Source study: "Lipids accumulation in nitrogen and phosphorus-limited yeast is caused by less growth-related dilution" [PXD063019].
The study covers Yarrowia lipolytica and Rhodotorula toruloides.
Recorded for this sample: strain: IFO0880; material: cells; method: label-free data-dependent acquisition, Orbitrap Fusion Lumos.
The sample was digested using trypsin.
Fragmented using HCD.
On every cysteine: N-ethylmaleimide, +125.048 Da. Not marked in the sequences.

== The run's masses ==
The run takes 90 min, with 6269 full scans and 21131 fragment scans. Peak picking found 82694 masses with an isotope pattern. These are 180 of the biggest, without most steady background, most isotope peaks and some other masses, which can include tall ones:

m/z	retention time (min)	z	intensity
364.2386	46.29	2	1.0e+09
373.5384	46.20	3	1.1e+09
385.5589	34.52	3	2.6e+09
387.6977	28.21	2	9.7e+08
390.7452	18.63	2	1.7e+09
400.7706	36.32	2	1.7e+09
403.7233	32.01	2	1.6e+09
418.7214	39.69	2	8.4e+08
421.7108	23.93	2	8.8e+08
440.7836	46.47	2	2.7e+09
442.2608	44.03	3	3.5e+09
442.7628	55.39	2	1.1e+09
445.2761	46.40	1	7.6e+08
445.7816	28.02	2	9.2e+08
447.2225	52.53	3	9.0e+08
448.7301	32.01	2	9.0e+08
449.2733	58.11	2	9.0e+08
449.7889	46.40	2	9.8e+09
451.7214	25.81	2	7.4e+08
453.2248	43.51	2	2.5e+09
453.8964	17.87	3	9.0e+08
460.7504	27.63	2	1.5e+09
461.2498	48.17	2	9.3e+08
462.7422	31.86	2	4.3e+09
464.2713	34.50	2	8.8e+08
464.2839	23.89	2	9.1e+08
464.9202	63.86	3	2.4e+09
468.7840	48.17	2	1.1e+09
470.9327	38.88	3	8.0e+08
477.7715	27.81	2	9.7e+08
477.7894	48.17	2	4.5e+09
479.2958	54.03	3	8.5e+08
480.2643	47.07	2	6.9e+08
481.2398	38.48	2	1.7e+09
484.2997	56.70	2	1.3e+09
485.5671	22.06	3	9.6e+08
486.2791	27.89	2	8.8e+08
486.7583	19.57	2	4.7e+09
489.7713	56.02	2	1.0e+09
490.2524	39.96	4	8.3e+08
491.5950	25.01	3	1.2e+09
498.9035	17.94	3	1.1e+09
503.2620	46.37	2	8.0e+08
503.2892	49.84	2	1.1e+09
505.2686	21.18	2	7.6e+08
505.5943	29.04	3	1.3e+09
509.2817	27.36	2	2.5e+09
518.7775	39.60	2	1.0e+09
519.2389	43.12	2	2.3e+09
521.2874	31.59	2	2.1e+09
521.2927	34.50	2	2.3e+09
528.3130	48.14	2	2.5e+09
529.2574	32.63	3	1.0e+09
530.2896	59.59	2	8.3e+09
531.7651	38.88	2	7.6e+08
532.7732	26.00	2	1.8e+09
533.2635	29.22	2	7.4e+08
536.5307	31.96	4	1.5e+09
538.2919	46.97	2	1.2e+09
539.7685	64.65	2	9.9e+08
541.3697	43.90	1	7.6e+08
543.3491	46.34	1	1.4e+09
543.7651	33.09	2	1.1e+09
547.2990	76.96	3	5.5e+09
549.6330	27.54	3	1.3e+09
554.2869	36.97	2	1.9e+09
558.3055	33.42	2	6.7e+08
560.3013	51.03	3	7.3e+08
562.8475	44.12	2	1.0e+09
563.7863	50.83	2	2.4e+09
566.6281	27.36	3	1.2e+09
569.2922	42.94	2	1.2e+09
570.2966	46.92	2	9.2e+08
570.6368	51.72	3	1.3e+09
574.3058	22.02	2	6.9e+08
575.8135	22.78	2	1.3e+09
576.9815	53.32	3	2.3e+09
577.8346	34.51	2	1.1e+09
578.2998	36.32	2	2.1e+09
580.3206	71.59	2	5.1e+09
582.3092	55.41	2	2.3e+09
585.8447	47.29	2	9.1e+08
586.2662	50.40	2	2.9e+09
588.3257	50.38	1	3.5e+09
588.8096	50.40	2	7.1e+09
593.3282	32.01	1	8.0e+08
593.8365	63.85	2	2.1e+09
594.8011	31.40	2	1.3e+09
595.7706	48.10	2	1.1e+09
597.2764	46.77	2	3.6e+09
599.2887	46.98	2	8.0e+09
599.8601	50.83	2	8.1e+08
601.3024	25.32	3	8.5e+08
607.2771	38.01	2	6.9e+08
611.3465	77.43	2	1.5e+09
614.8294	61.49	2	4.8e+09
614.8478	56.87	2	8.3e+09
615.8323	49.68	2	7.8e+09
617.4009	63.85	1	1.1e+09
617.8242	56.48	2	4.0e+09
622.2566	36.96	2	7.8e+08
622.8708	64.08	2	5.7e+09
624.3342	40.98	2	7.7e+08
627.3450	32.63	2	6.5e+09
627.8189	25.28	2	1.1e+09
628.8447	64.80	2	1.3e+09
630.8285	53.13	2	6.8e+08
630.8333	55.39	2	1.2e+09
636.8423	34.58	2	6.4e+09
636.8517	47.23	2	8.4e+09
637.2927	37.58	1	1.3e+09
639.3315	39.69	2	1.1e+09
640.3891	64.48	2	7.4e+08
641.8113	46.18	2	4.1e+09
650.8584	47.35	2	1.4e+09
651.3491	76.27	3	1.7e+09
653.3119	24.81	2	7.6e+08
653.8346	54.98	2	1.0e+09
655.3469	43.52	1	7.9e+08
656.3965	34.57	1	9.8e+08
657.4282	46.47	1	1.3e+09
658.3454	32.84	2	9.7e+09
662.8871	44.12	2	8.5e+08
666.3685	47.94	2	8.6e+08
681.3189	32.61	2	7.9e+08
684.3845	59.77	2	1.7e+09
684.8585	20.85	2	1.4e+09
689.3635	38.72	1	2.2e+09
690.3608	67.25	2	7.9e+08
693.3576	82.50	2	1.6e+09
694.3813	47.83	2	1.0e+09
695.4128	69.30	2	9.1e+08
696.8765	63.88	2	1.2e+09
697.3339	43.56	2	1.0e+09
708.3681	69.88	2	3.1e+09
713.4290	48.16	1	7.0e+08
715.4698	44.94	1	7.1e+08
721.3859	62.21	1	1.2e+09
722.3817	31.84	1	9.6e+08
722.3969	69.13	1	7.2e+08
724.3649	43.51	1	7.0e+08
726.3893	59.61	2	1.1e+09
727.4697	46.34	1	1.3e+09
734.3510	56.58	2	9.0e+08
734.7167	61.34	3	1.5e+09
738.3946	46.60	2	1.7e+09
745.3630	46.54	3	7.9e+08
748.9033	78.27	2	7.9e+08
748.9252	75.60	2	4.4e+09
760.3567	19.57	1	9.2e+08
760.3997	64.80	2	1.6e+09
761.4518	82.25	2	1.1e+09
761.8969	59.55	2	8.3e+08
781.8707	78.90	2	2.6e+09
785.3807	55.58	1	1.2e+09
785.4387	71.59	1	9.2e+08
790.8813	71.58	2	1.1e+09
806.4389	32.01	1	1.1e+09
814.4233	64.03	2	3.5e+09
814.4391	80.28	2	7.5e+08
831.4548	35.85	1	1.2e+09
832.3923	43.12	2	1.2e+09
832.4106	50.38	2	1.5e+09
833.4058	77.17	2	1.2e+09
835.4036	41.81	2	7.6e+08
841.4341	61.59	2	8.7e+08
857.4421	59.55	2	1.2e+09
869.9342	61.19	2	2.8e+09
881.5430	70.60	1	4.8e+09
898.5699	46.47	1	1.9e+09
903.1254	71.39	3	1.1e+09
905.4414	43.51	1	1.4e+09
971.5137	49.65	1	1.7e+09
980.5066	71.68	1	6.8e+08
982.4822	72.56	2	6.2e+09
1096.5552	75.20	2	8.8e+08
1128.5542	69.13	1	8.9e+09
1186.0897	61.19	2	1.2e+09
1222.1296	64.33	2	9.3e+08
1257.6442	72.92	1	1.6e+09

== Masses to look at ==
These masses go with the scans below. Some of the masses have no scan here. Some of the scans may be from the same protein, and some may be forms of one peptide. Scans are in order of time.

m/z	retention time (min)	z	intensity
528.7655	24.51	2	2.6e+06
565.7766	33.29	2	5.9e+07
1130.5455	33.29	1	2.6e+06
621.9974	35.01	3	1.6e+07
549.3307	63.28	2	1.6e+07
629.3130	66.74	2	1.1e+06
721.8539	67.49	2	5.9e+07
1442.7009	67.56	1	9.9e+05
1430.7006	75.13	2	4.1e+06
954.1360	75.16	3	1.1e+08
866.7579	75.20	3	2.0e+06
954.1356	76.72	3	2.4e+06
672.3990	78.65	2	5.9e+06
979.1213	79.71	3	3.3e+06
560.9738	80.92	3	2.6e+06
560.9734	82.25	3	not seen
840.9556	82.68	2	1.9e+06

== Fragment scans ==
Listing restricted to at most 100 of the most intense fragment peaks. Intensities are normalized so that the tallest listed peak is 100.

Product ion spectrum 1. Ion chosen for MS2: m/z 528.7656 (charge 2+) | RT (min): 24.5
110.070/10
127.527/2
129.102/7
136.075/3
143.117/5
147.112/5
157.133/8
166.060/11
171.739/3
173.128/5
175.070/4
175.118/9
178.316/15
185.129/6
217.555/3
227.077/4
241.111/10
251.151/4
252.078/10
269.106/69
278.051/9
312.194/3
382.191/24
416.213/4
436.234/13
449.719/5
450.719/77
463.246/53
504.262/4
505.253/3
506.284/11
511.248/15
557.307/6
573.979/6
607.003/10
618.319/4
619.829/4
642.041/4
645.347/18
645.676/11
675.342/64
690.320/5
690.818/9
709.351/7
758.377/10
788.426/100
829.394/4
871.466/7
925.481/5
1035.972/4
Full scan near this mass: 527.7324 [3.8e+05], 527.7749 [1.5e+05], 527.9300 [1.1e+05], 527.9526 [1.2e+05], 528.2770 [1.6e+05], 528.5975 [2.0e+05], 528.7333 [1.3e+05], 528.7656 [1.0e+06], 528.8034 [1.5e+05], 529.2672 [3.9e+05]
Proposed peptide: MHLGENTVR (firm, 99%)
Peaks accounted for: 788.426: y7 | 269.106: b2 | 675.342: y6 | 463.246: y8++ | 382.191: b3 | 110.070: immonium H | 241.111: a2 | 175.118: y1 | 925.481: y8 | 618.319: y5 | 251.151: int HL

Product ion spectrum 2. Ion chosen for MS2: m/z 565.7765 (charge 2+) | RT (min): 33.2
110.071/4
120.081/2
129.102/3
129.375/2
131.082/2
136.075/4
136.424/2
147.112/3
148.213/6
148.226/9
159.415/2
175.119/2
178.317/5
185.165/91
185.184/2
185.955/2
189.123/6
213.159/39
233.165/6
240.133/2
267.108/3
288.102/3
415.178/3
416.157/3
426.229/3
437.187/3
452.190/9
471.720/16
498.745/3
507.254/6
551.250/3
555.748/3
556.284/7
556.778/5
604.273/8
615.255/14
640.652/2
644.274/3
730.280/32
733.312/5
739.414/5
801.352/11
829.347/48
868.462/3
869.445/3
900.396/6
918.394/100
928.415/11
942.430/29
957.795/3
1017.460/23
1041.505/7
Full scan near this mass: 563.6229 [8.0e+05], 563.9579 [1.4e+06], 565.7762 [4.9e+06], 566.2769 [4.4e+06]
Proposed peptide: IVGQEHYDVA (firm, 99%)
Peaks accounted for: 918.394: y8 | 185.165: a2 | 213.159: b2 | 942.430: b8 | 1017.460: y9 | 471.720: b8++ | 452.190: int GQEH | 604.273: y5 | 1041.505: b9 | 189.123: y2 | 733.312: y6 | 556.778: precursor-H2O++ | 136.075: immonium Y | 110.071: immonium H | 416.157: int HYD | 267.108: int EH

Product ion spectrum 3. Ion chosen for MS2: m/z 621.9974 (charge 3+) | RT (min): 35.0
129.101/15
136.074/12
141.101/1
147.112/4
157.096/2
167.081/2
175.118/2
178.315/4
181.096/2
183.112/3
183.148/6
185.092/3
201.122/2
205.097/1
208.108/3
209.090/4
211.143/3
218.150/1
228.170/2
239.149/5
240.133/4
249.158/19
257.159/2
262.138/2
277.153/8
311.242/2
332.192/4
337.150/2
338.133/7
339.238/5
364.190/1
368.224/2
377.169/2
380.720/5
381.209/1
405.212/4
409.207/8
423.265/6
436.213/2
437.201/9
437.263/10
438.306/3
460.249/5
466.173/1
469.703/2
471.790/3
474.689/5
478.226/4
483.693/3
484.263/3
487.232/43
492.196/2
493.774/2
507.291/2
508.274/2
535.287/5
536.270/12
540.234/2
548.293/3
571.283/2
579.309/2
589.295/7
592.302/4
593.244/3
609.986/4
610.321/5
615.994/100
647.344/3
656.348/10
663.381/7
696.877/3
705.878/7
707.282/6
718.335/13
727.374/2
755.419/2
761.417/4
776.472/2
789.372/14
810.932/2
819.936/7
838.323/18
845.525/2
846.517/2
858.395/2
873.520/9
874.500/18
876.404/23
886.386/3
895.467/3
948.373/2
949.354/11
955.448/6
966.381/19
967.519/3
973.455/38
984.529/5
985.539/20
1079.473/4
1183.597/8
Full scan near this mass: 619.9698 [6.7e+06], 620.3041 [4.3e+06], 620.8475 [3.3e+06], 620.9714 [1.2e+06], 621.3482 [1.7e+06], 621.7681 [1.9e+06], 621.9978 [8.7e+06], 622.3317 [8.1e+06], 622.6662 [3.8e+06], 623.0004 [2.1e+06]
Proposed peptide: QPEVVKPLPSAEEQGGAK (firm, 99%)
Peaks accounted for: 615.994: precursor-H2O+++ | 487.232: y10++ | 973.455: y10 | 876.404: y9 | 874.500: b8-NH3 | 129.101: y1-H2O | 789.372: y8 | 718.335: y7 | 536.270: b5-NH3 | 656.348: y13++ | 437.263: b8-H2O++ | 873.520: b8-H2O | 437.201: b4-NH3 | 1183.597: y12 | 819.936: y16++ | 663.381: b6-H2O | 338.133: b3-NH3 | 705.878: y14++ | 589.295: y6 | 183.148: int PL-CO | 955.448: y10-H2O | 339.238: int KPL | 535.287: b5-H2O | 460.249: y5 | 380.720: b7-H2O++ | 332.192: y4 | 147.112: y1 | 592.302: y12++ | 209.090: b2-NH3 | 478.226: y10-H2O++ | 761.417: b7-NH3 | 208.108: b2-H2O | 696.877: y14-H2O++ | 211.143: int PL | 438.306: int VKPL | 185.092: int PS | 647.344: y13-H2O++ | 228.170: int VK | 755.419: y15++ | 810.932: y16-H2O++ | 579.309: y17+++ | 858.395: y9-H2O | 201.122: y2-NH3 | 571.283: y6-H2O | 436.213: b4-H2O | 157.096: int PS-CO | 257.159: y3-H2O | 337.150: b3-H2O | 167.081: int PS-H2O | 218.150: y2 | 381.209: b7-NH3++

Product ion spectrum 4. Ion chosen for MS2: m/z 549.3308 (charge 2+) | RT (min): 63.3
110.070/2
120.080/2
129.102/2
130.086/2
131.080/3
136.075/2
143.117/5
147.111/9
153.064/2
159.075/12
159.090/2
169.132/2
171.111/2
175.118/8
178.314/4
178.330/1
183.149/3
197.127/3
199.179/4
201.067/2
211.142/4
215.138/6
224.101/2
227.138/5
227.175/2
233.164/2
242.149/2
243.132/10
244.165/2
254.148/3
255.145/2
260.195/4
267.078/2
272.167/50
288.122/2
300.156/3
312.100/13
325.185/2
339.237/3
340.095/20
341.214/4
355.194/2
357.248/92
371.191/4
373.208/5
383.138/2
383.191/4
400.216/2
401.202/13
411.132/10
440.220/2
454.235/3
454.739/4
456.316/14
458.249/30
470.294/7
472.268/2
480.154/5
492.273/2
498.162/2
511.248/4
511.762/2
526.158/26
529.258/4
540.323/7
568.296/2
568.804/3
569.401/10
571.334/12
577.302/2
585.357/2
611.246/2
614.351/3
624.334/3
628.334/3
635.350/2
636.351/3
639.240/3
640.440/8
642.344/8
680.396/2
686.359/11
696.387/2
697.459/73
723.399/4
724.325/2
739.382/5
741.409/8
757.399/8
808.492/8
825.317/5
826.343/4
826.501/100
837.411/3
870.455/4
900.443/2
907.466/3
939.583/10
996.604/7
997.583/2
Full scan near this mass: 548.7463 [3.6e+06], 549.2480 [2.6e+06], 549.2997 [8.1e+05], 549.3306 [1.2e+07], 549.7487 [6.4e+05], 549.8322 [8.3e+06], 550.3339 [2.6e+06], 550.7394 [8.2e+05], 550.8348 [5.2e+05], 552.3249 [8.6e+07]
Proposed peptide: TGIEGALVPLK (firm, 99%)
Peaks accounted for: 826.501: y8 | 357.248: y3 | 697.459: y7 | 456.316: y4 | 401.202: b4 | 159.075: b2 | 569.401: y5 | 939.583: y9 | 243.132: int IE | 147.111: y1 | 808.492: y8-H2O | 741.409: b8 | 642.344: b7 | 640.440: y6 | 996.604: y10 | 540.323: precursor-H2O++ | 470.294: y9++ | 215.138: int IE-CO | 143.117: int GI-CO | 373.208: a4 | 211.142: int PL | 260.195: y2 | 529.258: b6 | 723.399: b8-H2O | 371.191: int IEGA | 511.248: b6-H2O | 341.214: int GALV | 383.191: b4-H2O | 131.080: a2 | 197.127: int VP | 339.237: y3-H2O | 254.148: b3-H2O | 624.334: b7-H2O | 614.351: a7 | 183.149: int PL-CO | 300.156: int GIE | 242.149: int GAL | 130.086: y1-NH3 | 129.102: y1-H2O | 244.165: a3 | 171.111: int GI | 169.132: int VP-CO

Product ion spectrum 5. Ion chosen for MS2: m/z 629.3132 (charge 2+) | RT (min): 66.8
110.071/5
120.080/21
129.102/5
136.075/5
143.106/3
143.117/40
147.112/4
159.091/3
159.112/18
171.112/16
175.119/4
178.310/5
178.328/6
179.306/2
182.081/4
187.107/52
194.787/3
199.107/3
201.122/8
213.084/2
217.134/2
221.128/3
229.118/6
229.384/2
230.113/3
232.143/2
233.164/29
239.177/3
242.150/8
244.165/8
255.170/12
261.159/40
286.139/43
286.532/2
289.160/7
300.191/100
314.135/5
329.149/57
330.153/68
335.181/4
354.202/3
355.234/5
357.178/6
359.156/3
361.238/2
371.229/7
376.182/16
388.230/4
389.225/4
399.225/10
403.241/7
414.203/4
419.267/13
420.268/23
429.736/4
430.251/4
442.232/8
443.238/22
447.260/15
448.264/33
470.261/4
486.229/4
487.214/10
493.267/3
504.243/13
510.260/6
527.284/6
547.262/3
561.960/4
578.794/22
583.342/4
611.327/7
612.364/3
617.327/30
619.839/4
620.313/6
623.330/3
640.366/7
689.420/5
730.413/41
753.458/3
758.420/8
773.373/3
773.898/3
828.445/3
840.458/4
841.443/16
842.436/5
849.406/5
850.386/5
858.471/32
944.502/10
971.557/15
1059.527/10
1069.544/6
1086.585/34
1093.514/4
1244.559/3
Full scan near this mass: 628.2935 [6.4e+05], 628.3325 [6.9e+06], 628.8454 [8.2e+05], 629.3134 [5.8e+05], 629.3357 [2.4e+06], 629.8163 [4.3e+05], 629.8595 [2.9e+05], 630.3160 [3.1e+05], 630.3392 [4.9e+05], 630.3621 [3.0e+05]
Proposed peptide: TPDWEQLVGGR (fair, 75%) or something else (speculative, 25%)
Peaks accounted for: 286.139: a3 | 578.794: y10++ | 171.112: a2 | 944.502: y8 | 1059.527: y9 | 758.420: y7 | 289.160: y3 | 620.313: precursor-H2O++ | 314.135: b3 | 175.119: y1 | 388.230: y4 | 199.107: b2 | 159.091: immonium W | 232.143: y2

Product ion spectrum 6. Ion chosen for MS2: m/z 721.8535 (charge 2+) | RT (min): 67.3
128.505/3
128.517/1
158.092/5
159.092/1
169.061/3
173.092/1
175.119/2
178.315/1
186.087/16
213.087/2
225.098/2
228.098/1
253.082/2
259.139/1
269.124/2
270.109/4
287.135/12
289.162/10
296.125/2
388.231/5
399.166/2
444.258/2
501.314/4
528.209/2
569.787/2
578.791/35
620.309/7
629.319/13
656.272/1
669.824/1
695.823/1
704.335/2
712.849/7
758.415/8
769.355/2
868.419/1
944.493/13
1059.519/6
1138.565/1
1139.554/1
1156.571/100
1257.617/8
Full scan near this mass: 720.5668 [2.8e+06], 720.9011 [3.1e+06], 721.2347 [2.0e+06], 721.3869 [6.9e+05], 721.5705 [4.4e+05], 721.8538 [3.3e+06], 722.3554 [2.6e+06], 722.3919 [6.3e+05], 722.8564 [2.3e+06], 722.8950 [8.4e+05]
Proposed peptide: NATPDWEQLVGGR (firm, 99%)
Peaks accounted for: 1156.571: y10 | 578.791: y10++ | 186.087: b2 | 629.319: y11++ | 944.493: y8 | 287.135: b3 | 289.162: y3 | 758.415: y7 | 1257.617: y11 | 620.309: y11-H2O++ | 712.849: precursor-H2O++ | 1059.519: y9 | 158.092: a2 | 388.231: y4 | 270.109: b3-NH3 | 501.314: y5 | 169.061: b2-NH3 | 213.087: int PD | 269.124: b3-H2O | 399.166: int PDW | 769.355: int PDWEQL | 175.119: y1 | 569.787: y10-H2O++ | 528.209: int PDWE | 1138.565: y10-H2O | 159.092: immonium W | 173.092: int AT | 1139.554: y10-NH3 | 259.139: a3

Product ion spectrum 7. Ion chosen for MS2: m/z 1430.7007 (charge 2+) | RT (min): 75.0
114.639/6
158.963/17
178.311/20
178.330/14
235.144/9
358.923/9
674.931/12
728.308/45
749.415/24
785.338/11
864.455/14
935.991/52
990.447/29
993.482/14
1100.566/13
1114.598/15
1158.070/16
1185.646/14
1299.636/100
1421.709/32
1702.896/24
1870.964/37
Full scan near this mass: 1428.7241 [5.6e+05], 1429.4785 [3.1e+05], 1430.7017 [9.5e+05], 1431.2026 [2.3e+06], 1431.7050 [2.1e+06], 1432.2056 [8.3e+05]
Proposed peptide: YVPADDLTDPAPATTFAHLDATTTLSR (good, 90%)
Peaks accounted for: 1299.636: y25++ | 935.991: y18++ | 1870.964: y18 | 1421.709: precursor-H2O++ | 990.447: b9 | 1702.896: y16 | 749.415: y7 | 1158.070: y22++ | 1114.598: y10 | 993.482: y19++ | 864.455: y8 | 1100.566: y21++ | 235.144: a2

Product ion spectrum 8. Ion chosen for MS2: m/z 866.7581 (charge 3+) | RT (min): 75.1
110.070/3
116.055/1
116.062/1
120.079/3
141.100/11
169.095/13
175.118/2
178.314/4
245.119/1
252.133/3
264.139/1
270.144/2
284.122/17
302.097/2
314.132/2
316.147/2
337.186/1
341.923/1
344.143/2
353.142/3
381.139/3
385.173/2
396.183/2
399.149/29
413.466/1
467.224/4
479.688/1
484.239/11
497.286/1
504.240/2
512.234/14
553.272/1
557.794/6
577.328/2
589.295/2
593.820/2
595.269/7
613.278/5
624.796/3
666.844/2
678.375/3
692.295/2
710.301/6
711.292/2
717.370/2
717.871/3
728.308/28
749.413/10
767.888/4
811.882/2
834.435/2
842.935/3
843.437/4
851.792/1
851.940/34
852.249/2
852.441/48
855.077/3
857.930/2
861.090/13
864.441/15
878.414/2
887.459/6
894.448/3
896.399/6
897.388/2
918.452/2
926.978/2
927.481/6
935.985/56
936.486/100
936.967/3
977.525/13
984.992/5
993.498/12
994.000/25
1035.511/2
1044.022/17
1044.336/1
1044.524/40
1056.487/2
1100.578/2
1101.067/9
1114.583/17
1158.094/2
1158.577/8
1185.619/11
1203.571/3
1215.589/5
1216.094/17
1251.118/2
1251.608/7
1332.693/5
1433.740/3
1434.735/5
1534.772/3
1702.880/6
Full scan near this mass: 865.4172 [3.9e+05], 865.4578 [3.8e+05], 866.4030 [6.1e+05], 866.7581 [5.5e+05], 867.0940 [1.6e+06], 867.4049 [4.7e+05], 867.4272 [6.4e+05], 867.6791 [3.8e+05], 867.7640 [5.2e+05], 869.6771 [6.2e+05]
Compared with scan 7, the neutral mass is about 262.13 Da lighter. The peaks in common include scan 7's y7, y8, y10, y16, y18++ and y19++. Moved by the same mass: scan 7's b9 to 728.308 (b7 here).
Proposed peptide: PADDLTDPAPATTFAHLDATTTLSR (firm, 99%)
Peaks accounted for: 936.486: y18++ 13C | 935.985: y18++ | 852.441: y16++ 13C | 1044.524: y20++ 13C | 851.940: y16++ | 399.149: b4 | 728.308: b7 | 994.000: y19++ 13C | 1114.583: y10 | 1044.022: y20++ | 284.122: b3 | 864.441: y8 | 512.234: b5 | 861.090: precursor-NH3+++ | 977.525: y9 | 169.095: b2 | 993.498: y19++ | 1185.619: y11 | 141.100: a2 | 484.239: a5 | 749.413: y7 | 595.269: b6-H2O | 710.301: b7-H2O | 927.481: y18-NH3++ | 887.459: y17++ | 896.399: b9 | 557.794: y10++ | 1702.880: y16 | 1332.693: y12 | 613.278: b6 | 1434.735: y13 13C | 1215.589: y23++ | 984.992: y19-NH3++ | 843.437: y16-NH3++ | 767.888: y14++ | 120.079: immonium F | 110.070: immonium H | 1534.772: y14 | 1203.571: b24-H2O++ | 842.935: y16-H2O++ | 1433.740: y13 | 381.139: b4-H2O | 717.871: y13++ 13C | 252.133: int PAT-H2O | 678.375: y6 | 175.118: y1 | 344.143: int DDL | 302.097: int ADD | 926.978: y18-H2O++ | 577.328: y5 | 1251.118: y24++ | 1035.511: y20-NH3++ | 717.370: y13++ | 589.295: int PATTFA | 666.844: y12++ | 314.132: int TDP | 385.173: int TDPA | 270.144: int PAT | 337.186: int PAPA

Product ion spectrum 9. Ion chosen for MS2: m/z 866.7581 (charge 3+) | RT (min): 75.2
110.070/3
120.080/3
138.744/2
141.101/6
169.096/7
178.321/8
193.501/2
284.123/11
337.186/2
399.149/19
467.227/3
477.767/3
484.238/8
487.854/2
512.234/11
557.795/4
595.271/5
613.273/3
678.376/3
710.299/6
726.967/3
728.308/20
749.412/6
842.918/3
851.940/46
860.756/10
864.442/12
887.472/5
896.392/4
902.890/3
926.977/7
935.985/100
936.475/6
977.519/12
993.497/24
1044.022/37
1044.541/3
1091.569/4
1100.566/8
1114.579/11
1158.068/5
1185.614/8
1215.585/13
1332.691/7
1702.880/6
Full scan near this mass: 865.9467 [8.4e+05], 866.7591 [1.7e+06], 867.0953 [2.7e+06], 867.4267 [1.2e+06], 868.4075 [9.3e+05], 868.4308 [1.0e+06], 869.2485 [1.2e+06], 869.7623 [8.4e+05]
Same precursor as scan 8 and at about the same time. Recurring here: that scan's y12, y16, y16++, y17++, y18++, y19++, y20++ and y23++.
Proposed peptide: PADDLTDPAPATTFAHLDATTTLSR (firm, 99%)
Peaks accounted for: 935.985: y18++ | 851.940: y16++ | 1044.022: y20++ | 993.497: y19++ | 728.308: b7 | 399.149: b4 | 1215.585: y23++ | 864.442: y8 | 977.519: y9 | 512.234: b5 | 1114.579: y10 | 284.123: b3 | 860.756: precursor-H2O+++ | 1185.614: y11 | 1100.566: y21++ | 484.238: a5 | 169.096: b2 | 1332.691: y12 | 926.977: y18-H2O++ | 1702.880: y16 | 749.412: y7 | 710.299: b7-H2O | 141.101: a2 | 887.472: y17++ | 595.271: b6-H2O | 1158.068: y22++ | 896.392: b9 | 1091.569: y21-H2O++ | 557.795: y10++ | 110.070: immonium H | 678.376: y6 | 120.080: immonium F | 613.273: b6 | 337.186: int PAPA

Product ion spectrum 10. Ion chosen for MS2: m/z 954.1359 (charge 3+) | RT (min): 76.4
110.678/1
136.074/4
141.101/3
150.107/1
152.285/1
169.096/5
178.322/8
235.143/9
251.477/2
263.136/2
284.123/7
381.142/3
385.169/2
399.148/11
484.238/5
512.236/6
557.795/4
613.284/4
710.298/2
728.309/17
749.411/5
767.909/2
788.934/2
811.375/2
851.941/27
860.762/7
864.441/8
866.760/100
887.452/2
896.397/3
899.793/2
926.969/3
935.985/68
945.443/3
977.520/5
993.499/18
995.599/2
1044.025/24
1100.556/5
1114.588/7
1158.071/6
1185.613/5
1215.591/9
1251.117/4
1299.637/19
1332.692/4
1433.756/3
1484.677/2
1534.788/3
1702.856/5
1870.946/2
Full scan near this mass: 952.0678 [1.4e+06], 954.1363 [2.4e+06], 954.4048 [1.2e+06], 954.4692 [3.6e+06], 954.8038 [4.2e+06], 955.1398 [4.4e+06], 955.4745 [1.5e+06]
The same neutral mass as scan 7, in a different charge state. Shared peaks include that scan's y8, y10, y18, y18++, y19++, y21++, y22++ and y25++.
Proposed peptide: YVPADDLTDPAPATTFAHLDATTTLSR (firm, 99%)
Peaks accounted for: 866.760: y25+++ | 935.985: y18++ | 851.941: y16++ | 1044.025: y20++ | 1299.637: y25++ | 993.499: y19++ | 399.148: int PADD | 235.143: a2 | 1215.591: y23++ | 864.441: y8 | 284.123: int PAD | 1114.588: y10 | 1158.071: y22++ | 512.236: int PADDL | 977.520: y9 | 169.096: int PA | 1100.556: y21++ | 1185.613: y11 | 1702.856: y16 | 749.411: y7 | 136.074: immonium Y | 1251.117: y24++ | 557.795: y10++ | 1332.692: y12 | 613.284: int PADDLT | 1433.756: y13 | 926.969: y18-H2O++ | 141.101: int PA-CO | 1534.788: y14 | 1870.946: y18 | 887.452: y17++ | 767.909: y14++ | 263.136: b2 | 385.169: int TDPA

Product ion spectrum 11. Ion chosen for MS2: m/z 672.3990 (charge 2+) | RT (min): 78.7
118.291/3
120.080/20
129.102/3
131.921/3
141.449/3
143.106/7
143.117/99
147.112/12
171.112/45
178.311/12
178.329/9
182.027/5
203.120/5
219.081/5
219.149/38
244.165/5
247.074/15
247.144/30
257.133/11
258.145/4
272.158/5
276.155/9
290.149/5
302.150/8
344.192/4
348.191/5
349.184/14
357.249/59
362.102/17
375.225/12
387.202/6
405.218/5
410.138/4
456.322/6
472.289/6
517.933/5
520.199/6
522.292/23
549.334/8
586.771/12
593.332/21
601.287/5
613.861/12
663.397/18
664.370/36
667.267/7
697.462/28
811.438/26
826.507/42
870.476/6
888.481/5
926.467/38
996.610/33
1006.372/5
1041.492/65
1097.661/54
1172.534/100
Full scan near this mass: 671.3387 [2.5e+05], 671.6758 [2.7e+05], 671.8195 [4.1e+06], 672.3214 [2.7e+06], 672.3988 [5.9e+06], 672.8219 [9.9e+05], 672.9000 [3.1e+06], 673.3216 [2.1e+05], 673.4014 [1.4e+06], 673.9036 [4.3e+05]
Compared with scan 4, the neutral mass is about 246.14 Da heavier. The peaks in common include scan 4's y1, y3, y4, y7, y8 and y10. Shifted by that mass: that scan's b2 to 405.218 (b4 here), b7 to 888.481 (b9 here).
Proposed peptide: VFTGIEGALVPLK (firm, 99%)
Peaks accounted for: 357.249: y3 | 1097.661: y11 | 826.507: y8 | 219.149: a2 | 996.610: y10 | 247.144: b2 | 697.462: y7 | 120.080: immonium F | 663.397: precursor-H2O++ | 147.112: y1 | 613.861: y12-H2O++ | 549.334: y11++ | 387.202: b4-H2O | 456.322: y4 | 870.476: b9-H2O | 348.191: b3 | 405.218: b4 | 888.481: b9 | 129.102: y1-H2O

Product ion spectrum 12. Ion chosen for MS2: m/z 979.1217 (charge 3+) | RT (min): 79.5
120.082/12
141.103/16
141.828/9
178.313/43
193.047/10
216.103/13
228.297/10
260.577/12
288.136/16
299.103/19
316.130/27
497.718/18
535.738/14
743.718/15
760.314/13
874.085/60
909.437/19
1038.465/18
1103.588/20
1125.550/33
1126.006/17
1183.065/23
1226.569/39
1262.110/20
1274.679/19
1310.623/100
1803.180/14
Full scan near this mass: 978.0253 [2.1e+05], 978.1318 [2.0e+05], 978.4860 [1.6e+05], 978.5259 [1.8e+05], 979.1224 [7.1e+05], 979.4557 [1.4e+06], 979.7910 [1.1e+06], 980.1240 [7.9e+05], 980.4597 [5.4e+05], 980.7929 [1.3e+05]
Proposed peptide: WEPASN[+0.9840]GANFPHLYAQLEGENVESFK (good, 85%) or something else (speculative, 15%)
Peaks accounted for: 1310.623: y24++ | 874.085: y24+++ | 1226.569: y22++ | 1125.550: y20++ | 316.130: b2 | 1183.065: y21++ | 1262.110: y23++ | 909.437: y8 | 1038.465: y9 | 288.136: a2 | 120.082: immonium F

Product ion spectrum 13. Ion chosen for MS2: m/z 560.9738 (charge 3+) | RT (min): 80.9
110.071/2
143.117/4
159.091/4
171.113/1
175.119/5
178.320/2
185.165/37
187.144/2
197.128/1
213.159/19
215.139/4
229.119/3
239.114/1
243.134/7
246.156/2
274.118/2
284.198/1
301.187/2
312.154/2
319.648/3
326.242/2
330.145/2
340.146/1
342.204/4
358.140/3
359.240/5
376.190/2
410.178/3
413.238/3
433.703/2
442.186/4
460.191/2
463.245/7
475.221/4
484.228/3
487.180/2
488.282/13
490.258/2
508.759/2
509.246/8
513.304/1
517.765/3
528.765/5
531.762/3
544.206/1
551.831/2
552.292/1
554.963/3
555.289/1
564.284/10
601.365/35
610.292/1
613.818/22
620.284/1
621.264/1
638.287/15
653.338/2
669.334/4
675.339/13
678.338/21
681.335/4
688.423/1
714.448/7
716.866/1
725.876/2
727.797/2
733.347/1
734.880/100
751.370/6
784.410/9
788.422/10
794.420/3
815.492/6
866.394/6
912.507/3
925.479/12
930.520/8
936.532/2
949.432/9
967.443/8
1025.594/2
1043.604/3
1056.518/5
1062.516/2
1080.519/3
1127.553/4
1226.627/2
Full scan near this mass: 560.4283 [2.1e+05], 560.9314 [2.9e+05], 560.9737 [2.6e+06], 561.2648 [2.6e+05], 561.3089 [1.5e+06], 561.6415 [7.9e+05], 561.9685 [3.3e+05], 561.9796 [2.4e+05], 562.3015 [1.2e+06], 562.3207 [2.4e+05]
Compared with scan 1, the neutral mass is about 624.38 Da heavier. Recurring here: that scan's y1, y6, y7, y8 and y8++.
Proposed peptide: LVLEVAMHLGENTVR (firm, 99%)
Peaks accounted for: 734.880: y13++ | 185.165: a2 | 613.818: y11++ | 678.338: y12++ | 213.159: b2 | 675.339: y6 | 925.479: y8 | 564.284: y10++ | 788.422: y7 | 784.410: y14++ | 243.134: int LE | 463.245: y8++ | 175.119: y1 | 1056.518: y9 | 528.765: y9++ | 1127.553: y10 | 215.139: int LE-CO | 143.117: int VA-CO | 669.334: y12-H2O++ | 342.204: int VLE | 554.963: precursor-H2O+++ | 229.119: int EV | 413.238: int LEVA | 725.876: y13-H2O++ | 110.071: immonium H | 490.258: y13+++ | 1226.627: y11 | 326.242: b3 | 171.113: int VA
Probable co-eluting peptide: HTGNVELDTIIEIAR/3 at m/z 560.97, with 239.114: b2 | 246.156: y2 | 359.240: y3 | 410.178: b4 | 488.282: y4 | 509.246: b5 | 601.365: y5 | 638.287: b6 | 714.448: y6 | 751.370: b7 | 815.492: y7 | 866.394: b8 | 930.520: y8 | 967.443: b9 | 1043.604: y9

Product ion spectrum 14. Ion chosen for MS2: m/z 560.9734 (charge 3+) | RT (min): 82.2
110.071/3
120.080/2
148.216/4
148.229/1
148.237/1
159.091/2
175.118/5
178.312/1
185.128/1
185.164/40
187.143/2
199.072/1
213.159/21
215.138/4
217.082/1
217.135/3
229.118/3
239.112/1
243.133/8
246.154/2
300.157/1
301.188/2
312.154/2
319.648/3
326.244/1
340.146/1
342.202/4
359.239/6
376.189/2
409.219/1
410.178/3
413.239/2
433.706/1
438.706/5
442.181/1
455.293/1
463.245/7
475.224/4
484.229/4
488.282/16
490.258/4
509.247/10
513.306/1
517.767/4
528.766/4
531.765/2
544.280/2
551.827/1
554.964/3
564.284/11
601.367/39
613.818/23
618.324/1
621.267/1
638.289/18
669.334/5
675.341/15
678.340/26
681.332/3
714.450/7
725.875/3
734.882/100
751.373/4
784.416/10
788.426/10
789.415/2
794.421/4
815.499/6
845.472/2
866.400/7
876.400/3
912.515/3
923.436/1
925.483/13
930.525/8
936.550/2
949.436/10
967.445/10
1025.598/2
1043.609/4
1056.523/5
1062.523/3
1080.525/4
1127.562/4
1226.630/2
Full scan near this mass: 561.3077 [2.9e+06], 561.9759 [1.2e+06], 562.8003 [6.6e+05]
Same precursor as scan 13. Shared peaks include that scan's y10, y10++, y11, y11++, y12++, y13++, y13+++ and y14++.
Proposed peptide: LVLEVAMHLGENTVR (firm, 99%)
Peaks accounted for: 734.882: y13++ | 185.164: a2 | 678.340: y12++ | 613.818: y11++ | 213.159: b2 | 675.341: y6 | 925.483: y8 | 564.284: y10++ | 784.416: y14++ | 788.426: y7 | 243.133: int LE | 463.245: y8++ | 1056.523: y9 | 669.334: y12-H2O++ | 175.118: y1 | 490.258: y13+++ | 342.202: int VLE | 1127.562: y10 | 528.766: y9++ | 215.138: int LE-CO | 725.875: y13-H2O++ | 229.118: int EV | 110.071: immonium H | 413.239: int LEVA | 1226.630: y11 | 618.324: y5 | 300.157: int EVA | 340.146: int AMH | 326.244: b3

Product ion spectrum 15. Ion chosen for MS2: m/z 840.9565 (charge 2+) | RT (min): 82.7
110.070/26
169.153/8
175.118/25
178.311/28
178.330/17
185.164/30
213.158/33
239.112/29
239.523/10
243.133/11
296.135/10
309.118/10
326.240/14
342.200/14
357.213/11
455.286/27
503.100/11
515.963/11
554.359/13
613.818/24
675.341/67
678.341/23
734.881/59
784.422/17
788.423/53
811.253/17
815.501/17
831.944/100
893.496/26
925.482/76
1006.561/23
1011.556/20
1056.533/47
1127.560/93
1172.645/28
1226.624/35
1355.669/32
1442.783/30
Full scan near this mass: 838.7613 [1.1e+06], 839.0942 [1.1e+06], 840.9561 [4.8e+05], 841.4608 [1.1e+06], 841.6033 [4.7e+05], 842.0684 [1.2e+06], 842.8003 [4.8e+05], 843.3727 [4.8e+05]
Same neutral mass as scan 14, at another charge and at about the same time. Recurring here: that scan's y8, y9, y10, y11, y11++, y12++, y13++ and y14++.
Proposed peptide: LVLEVAMHLGENTVR (firm, 99%)
Peaks accounted for: 831.944: precursor-H2O++ | 1127.560: y10 | 925.482: y8 | 675.341: y6 | 734.881: y13++ | 788.423: y7 | 1056.533: y9 | 1226.624: y11 | 213.158: b2 | 1355.669: y12 | 185.164: a2 | 455.286: b4 | 110.070: immonium H | 893.496: b8 | 175.118: y1 | 613.818: y11++ | 1006.561: b9 | 678.341: y12++ | 784.422: y14++ | 342.200: int VLE | 326.240: b3 | 554.359: b5 | 243.133: int LE

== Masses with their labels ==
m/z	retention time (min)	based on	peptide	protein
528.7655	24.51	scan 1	MHLGENTVR	ATP synthase subunit beta (A0A061BL56)
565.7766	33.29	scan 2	IVGQEHYDVA	ATP synthase subunit beta (A0A061BL56)
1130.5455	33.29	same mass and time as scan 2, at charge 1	IVGQEHYDVA	ATP synthase subunit beta (A0A061BL56)
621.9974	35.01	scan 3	QPEVVKPLPSAEEQGGAK	RHTO0S06e06480g1_1 (A0A061AW45)
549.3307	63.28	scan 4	TGIEGALVPLK	ATP synthase subunit beta (A0A061BL56)
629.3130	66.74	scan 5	TPDWEQLVGGR (uncertain)	RHTO0S06e06480g1_1 (A0A061AW45), if the peptide is right
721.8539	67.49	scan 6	NATPDWEQLVGGR	RHTO0S06e06480g1_1 (A0A061AW45)
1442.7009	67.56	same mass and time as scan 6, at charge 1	NATPDWEQLVGGR	RHTO0S06e06480g1_1 (A0A061AW45)
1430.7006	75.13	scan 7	YVPADDLTDPAPATTFAHLDATTTLSR	ATP synthase subunit beta (A0A061BL56)
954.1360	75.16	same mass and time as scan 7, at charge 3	YVPADDLTDPAPATTFAHLDATTTLSR	ATP synthase subunit beta (A0A061BL56)
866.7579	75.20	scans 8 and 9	PADDLTDPAPATTFAHLDATTTLSR	ATP synthase subunit beta (A0A061BL56)
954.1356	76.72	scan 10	YVPADDLTDPAPATTFAHLDATTTLSR	ATP synthase subunit beta (A0A061BL56)
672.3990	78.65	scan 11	VFTGIEGALVPLK	ATP synthase subunit beta (A0A061BL56)
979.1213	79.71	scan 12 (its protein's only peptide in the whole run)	WEPASN[+0.9840]GANFPHLYAQLEGENVESFK	DUF952 domain protein (A0A0K3CCK0) (rests on one peptide)
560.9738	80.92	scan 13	LVLEVAMHLGENTVR	ATP synthase subunit beta (A0A061BL56)
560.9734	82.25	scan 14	LVLEVAMHLGENTVR	ATP synthase subunit beta (A0A061BL56)
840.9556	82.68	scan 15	LVLEVAMHLGENTVR	ATP synthase subunit beta (A0A061BL56)

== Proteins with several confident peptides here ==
- Scans 1, 2, 4, 7, 8, 9, 10, 11, 13, 14 and 15: 7 peptides of ATP synthase subunit beta (RHTO0S_15e02234g, A0A061BL56). These scans cover residues 103-117, 369-395, 420-429 and 481-493 of its 539 residues.
- Scans 3 and 6: 2 peptides of RHTO0S06e06480g1_1 (RHTO0S_06e06480g, A0A061AW45). These scans cover residues 42-54 and 130-147 of its 366 residues. Scan 5 may belong here too.